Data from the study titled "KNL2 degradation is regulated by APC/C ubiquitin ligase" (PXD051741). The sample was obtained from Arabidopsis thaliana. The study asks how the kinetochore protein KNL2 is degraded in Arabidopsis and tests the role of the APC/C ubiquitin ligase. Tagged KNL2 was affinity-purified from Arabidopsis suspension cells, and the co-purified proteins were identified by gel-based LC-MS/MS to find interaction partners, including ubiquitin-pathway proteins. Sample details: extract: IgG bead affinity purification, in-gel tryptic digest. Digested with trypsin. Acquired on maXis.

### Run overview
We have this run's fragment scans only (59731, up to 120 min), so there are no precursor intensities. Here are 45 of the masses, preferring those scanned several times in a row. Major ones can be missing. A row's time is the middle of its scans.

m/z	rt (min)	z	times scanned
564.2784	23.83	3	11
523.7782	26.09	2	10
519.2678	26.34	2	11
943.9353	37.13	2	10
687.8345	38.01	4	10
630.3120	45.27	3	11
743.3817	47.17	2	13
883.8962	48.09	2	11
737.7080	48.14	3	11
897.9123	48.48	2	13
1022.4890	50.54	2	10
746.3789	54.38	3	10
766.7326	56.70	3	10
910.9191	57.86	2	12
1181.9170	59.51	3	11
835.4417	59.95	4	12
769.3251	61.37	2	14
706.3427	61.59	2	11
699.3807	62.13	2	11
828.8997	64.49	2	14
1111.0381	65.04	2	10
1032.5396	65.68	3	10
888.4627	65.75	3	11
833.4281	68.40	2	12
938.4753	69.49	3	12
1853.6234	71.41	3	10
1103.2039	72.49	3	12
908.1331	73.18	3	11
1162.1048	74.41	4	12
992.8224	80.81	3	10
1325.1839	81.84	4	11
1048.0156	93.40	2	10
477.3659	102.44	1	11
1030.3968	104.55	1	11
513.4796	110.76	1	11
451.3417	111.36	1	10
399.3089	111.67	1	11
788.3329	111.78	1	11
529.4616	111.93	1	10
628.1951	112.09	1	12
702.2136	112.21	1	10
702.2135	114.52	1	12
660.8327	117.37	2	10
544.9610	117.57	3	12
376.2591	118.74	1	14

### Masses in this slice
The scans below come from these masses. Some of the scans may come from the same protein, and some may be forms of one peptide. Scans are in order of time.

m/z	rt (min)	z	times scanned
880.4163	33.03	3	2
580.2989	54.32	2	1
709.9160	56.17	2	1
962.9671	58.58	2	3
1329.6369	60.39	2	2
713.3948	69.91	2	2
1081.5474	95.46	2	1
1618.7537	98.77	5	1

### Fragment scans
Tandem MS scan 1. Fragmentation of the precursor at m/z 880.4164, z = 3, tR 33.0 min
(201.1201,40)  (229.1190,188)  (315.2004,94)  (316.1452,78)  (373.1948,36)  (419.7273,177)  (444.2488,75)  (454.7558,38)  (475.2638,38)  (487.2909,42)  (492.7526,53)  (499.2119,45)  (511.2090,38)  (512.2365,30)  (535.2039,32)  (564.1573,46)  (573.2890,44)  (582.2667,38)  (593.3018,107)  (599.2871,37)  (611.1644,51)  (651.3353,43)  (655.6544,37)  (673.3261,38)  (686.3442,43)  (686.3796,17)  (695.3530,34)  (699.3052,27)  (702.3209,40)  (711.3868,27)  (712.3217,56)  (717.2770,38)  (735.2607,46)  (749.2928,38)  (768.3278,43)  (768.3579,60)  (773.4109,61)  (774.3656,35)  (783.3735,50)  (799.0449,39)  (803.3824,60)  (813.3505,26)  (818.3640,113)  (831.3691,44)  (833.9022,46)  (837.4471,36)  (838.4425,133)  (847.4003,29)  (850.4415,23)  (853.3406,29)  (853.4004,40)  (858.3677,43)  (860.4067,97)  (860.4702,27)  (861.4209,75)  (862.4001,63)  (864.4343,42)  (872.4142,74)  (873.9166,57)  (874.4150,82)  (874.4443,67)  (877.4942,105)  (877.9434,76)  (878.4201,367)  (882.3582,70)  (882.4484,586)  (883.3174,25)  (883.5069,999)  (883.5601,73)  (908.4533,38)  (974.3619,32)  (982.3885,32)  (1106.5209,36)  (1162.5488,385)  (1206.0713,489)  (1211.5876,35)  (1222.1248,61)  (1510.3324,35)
Plausible peptides:
* VESPSALSHPEETGSEQTSLEEPAK - 90%
Source protein: Uncharacterized protein (AXX17_At1g44920, A0A178WHT2)
Interpreted peaks:
| m/z | ion |
|---|---|
| 201.1201 | a2 |
| 229.1190 | b2 |
| 315.2004 | y3 |
| 316.1452 | b3 |
| 444.2488 | y4 |
| 492.7526 | y9-H2O^2 |
| 573.2890 | y5 |
| 593.3018 | internal PSALSH |
| 686.3796 | y6 |
| 702.3209 | b14-H2O^2 |
| 773.4109 | y7 |
| 847.4003 | y24^3 |
| 874.4150 | p-H2O^3 |
| 874.4443 | y8 |
| 908.4533 | b9 |
| 1162.5488 | y22^2 |
| 1206.0713 | y23^2 |

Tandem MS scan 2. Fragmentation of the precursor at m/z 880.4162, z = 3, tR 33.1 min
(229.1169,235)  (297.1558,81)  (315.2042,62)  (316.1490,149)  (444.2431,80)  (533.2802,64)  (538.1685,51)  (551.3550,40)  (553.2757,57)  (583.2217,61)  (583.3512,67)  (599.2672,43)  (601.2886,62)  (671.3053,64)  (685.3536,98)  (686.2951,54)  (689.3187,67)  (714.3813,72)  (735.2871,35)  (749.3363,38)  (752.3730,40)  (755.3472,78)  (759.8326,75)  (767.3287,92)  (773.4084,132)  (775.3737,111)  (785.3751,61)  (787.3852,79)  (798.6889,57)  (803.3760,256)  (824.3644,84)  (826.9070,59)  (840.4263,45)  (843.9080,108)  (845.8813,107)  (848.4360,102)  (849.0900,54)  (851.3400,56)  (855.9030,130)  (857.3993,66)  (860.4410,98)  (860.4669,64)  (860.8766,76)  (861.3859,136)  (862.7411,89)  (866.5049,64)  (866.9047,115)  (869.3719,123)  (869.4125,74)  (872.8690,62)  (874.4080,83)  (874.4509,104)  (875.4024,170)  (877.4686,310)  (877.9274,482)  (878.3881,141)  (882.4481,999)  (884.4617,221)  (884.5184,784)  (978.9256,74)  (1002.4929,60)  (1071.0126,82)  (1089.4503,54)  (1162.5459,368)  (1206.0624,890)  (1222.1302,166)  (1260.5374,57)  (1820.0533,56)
Same precursor as scan 1 and at about the same time. Recurring here: scan 1's b2, b3, y3, y4, y7, y8, y22^2 and y23^2.
Plausible peptides:
* VESPSALSHPEETGSEQTSLEEPAK - 90%
Source protein: Uncharacterized protein (AXX17_At1g44920, A0A178WHT2)
Interpreted peaks:
| m/z | ion |
|---|---|
| 229.1169 | b2 |
| 315.2042 | y3 |
| 316.1490 | b3 |
| 444.2431 | y4 |
| 601.2886 | y11-NH3^2 |
| 773.4084 | y7 |
| 857.3993 | y16-H2O^2 |
| 874.4080 | p-H2O^3 |
| 874.4509 | y8 |
| 1002.4929 | y9 |
| 1162.5459 | y22^2 |
| 1206.0624 | y23^2 |

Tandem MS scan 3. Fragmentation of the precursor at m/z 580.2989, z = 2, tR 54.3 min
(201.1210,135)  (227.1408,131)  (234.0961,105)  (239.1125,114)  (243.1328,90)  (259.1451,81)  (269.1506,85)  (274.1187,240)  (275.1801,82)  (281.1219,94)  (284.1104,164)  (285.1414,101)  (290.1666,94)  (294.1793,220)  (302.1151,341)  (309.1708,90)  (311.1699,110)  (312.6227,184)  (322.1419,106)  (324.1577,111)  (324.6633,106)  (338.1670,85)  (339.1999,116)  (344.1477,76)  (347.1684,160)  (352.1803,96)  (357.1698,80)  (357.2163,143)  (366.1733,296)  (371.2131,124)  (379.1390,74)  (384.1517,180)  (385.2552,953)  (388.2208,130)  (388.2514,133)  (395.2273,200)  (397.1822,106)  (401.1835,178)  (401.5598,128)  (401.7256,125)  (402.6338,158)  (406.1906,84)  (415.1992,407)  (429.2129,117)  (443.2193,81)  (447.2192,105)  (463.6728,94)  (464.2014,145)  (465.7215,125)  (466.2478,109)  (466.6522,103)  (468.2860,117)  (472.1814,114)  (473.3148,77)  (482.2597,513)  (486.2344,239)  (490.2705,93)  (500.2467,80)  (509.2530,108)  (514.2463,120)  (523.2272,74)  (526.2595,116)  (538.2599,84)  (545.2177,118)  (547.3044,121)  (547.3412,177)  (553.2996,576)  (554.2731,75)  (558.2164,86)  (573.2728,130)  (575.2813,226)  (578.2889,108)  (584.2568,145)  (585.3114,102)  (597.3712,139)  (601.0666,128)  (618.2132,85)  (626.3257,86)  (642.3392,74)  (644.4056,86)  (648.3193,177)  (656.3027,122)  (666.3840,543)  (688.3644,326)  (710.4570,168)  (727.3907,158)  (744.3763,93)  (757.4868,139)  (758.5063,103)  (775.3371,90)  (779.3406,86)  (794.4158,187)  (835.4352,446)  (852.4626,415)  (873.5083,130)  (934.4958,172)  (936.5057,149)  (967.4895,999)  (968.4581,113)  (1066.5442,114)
Plausible peptides:
* DLHFFDPLR - 80%
Source protein: Uncharacterized protein (AXX17_At1g44920, A0A178WHT2), if the peptide is right
Interpreted peaks:
| m/z | ion |
|---|---|
| 201.1210 | a2 |
| 366.1733 | b3 |
| 385.2552 | y3 |
| 466.2478 | y7^2 |
| 775.3371 | b6 |
| 794.4158 | y6 |

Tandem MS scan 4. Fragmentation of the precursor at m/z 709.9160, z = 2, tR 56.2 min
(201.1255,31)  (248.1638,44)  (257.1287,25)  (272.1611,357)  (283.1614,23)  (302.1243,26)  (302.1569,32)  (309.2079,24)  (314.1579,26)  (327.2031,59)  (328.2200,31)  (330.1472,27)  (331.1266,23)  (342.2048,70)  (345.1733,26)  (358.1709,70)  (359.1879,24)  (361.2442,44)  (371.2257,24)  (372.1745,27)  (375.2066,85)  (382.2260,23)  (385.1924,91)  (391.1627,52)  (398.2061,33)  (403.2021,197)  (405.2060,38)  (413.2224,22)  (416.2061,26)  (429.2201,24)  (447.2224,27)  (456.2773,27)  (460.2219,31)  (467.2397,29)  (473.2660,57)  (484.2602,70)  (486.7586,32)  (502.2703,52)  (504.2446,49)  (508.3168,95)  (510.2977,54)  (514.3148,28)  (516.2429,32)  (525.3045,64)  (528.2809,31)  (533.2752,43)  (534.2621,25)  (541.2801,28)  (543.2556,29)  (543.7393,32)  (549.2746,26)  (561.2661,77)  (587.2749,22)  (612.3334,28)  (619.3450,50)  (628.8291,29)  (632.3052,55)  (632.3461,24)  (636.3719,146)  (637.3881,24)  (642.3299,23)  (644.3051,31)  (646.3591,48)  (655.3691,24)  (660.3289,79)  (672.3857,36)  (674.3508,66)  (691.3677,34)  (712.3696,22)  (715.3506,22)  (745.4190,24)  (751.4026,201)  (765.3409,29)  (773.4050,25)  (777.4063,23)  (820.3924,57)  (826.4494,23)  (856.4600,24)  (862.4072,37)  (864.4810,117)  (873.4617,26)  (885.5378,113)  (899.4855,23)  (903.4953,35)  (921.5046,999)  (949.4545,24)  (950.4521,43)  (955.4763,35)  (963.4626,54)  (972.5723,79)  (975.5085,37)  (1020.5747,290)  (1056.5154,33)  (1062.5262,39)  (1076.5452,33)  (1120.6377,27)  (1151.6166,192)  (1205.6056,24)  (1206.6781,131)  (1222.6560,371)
Plausible peptides:
* VISFSPISNIITK - 90%
Source protein: Uncharacterized protein (AXX17_At1g44920, A0A178WHT2)
Interpreted peaks:
| m/z | ion |
|---|---|
| 248.1638 | y2 |
| 361.2442 | y3 |
| 885.5378 | y8 |
| 972.5723 | y9 |
| 1206.6781 | y11 |

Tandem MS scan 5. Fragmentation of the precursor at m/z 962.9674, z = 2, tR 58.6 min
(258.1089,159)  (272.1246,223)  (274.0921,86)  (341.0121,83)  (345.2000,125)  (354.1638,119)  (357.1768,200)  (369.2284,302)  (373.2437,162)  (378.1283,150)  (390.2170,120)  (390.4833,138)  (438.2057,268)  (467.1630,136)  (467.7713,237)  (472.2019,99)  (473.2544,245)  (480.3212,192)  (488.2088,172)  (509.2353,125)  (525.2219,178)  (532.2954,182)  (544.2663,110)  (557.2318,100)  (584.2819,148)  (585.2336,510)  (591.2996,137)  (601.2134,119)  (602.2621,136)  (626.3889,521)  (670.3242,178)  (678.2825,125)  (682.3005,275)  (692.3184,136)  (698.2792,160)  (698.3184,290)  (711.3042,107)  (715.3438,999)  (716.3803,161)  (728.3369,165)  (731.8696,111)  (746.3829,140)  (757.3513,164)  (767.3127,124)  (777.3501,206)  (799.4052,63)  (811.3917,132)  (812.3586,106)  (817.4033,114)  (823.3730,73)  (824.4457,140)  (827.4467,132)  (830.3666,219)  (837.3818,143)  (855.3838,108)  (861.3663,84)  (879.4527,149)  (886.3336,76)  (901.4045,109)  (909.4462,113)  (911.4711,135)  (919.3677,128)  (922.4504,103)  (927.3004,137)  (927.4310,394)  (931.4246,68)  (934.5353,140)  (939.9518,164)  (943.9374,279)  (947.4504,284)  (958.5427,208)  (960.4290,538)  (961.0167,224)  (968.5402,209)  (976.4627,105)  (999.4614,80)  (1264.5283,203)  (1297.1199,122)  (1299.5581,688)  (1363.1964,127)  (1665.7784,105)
Plausible peptides:
* EQVFSTYSDNQPGVLIQ - 75%
Source protein: Heat shock 70 kDa protein 1 (HSP70-1, P22953) (or a close relative), if the peptide is right
Interpreted peaks:
| m/z | ion |
|---|---|
| 258.1089 | b2 |
| 357.1768 | b3 |
| 373.2437 | y3 |
| 626.3889 | y6 |
| 692.3184 | b6 |
| 837.3818 | b7-H2O |
| 855.3838 | b7 |
| 1299.5581 | b11 |
| 1665.7784 | b15 |

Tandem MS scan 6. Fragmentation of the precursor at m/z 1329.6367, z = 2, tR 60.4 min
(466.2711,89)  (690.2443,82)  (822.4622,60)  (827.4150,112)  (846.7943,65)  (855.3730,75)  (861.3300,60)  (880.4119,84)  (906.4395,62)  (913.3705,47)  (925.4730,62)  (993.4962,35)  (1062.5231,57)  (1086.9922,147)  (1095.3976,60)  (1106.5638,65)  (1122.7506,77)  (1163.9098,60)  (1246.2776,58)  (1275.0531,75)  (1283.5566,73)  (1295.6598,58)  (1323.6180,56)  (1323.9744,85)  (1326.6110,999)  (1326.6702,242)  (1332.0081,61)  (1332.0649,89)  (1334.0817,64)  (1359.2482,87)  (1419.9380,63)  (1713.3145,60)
Plausible peptides:
* EQVFSTYSDNQPGVLIQVYEGER - 60%
Source protein: Heat shock 70 kDa protein 1 (HSP70-1, P22953) (or a close relative), if the peptide is right
Interpreted peaks:
| m/z | ion |
|---|---|
| 855.3730 | b7 |
| 880.4119 | y7 |
| 993.4962 | y8 |
| 1106.5638 | y9 |

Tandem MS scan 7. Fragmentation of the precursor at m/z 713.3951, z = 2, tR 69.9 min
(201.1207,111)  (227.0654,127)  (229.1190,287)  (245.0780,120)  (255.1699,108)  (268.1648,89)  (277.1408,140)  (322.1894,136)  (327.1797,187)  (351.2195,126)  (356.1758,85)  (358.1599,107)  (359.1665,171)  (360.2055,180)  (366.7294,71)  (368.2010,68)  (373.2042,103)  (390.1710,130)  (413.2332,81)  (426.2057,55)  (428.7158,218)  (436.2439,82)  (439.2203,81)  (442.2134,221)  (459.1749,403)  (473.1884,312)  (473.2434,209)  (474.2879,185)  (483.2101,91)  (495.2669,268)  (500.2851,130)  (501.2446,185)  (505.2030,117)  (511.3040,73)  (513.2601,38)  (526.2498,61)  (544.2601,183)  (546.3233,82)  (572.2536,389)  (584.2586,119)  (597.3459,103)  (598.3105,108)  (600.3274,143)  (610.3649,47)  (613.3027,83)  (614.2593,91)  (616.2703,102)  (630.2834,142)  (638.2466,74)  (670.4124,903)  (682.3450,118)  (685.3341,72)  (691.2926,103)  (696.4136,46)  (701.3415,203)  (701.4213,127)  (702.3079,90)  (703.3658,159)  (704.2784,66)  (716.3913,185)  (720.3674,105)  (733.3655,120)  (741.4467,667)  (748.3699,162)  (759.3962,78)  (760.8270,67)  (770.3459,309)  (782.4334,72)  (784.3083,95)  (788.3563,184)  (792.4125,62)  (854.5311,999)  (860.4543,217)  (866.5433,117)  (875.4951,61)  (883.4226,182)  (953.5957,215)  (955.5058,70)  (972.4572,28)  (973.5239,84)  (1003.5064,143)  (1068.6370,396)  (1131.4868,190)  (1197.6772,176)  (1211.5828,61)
Plausible peptides:
* DIEDVLAPVLVDK - 99%
Source protein: Uncharacterized protein (AXX17_At1g44920, A0A178WHT2)
Interpreted peaks:
| m/z | ion |
|---|---|
| 201.1207 | a2 |
| 229.1190 | b2 |
| 268.1648 | internal APV |
| 358.1599 | b3 |
| 473.1884 | b4 |
| 474.2879 | y4 |
| 544.2601 | a5 |
| 572.2536 | b5 |
| 670.4124 | y6 |
| 685.3341 | b6 |
| 741.4467 | y7 |
| 854.5311 | y8 |
| 953.5957 | y9 |
| 1068.6370 | y10 |
| 1197.6772 | y11 |

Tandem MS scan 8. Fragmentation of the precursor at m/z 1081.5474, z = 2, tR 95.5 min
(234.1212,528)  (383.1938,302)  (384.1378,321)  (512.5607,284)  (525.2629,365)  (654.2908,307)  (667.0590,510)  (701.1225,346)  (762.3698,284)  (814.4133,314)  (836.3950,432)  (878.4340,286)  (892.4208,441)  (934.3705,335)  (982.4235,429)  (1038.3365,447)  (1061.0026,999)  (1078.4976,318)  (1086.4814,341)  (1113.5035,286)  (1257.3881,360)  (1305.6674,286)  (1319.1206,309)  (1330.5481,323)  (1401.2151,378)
Plausible peptides: none found

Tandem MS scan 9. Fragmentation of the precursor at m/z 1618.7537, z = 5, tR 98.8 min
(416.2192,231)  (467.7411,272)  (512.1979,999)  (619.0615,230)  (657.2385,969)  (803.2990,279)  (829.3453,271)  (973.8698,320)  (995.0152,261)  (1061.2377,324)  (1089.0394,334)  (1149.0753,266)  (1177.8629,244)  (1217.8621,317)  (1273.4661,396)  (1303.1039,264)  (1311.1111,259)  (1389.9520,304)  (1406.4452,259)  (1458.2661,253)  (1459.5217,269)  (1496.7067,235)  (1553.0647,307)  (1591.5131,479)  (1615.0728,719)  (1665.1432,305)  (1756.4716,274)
Plausible peptides: no peptide assigned

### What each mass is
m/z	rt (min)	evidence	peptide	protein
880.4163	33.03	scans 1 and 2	VESPSALSHPEETGSEQTSLEEPAK	Uncharacterized protein (A0A178WHT2)
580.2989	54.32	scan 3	DLHFFDPLR (uncertain)	Uncharacterized protein (A0A178WHT2), if the peptide is right
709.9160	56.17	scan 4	VISFSPISNIITK	Uncharacterized protein (A0A178WHT2)
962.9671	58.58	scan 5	EQVFSTYSDNQPGVLIQ (uncertain)	HSP70-1 (or a close relative), if the peptide is right
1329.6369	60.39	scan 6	EQVFSTYSDNQPGVLIQVYEGER (uncertain)	HSP70-1 (or a close relative), if the peptide is right
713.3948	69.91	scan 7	DIEDVLAPVLVDK	Uncharacterized protein (A0A178WHT2)
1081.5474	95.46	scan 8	unknown	-
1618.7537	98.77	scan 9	unknown	-

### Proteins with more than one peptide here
- Scans 1, 2, 4 and 7: 3 peptides of Uncharacterized protein (AXX17_At1g44920, A0A178WHT2). These scans cover residues 101-113, 117-141 and 374-386 of its 954 residues. Scan 3 may belong here too.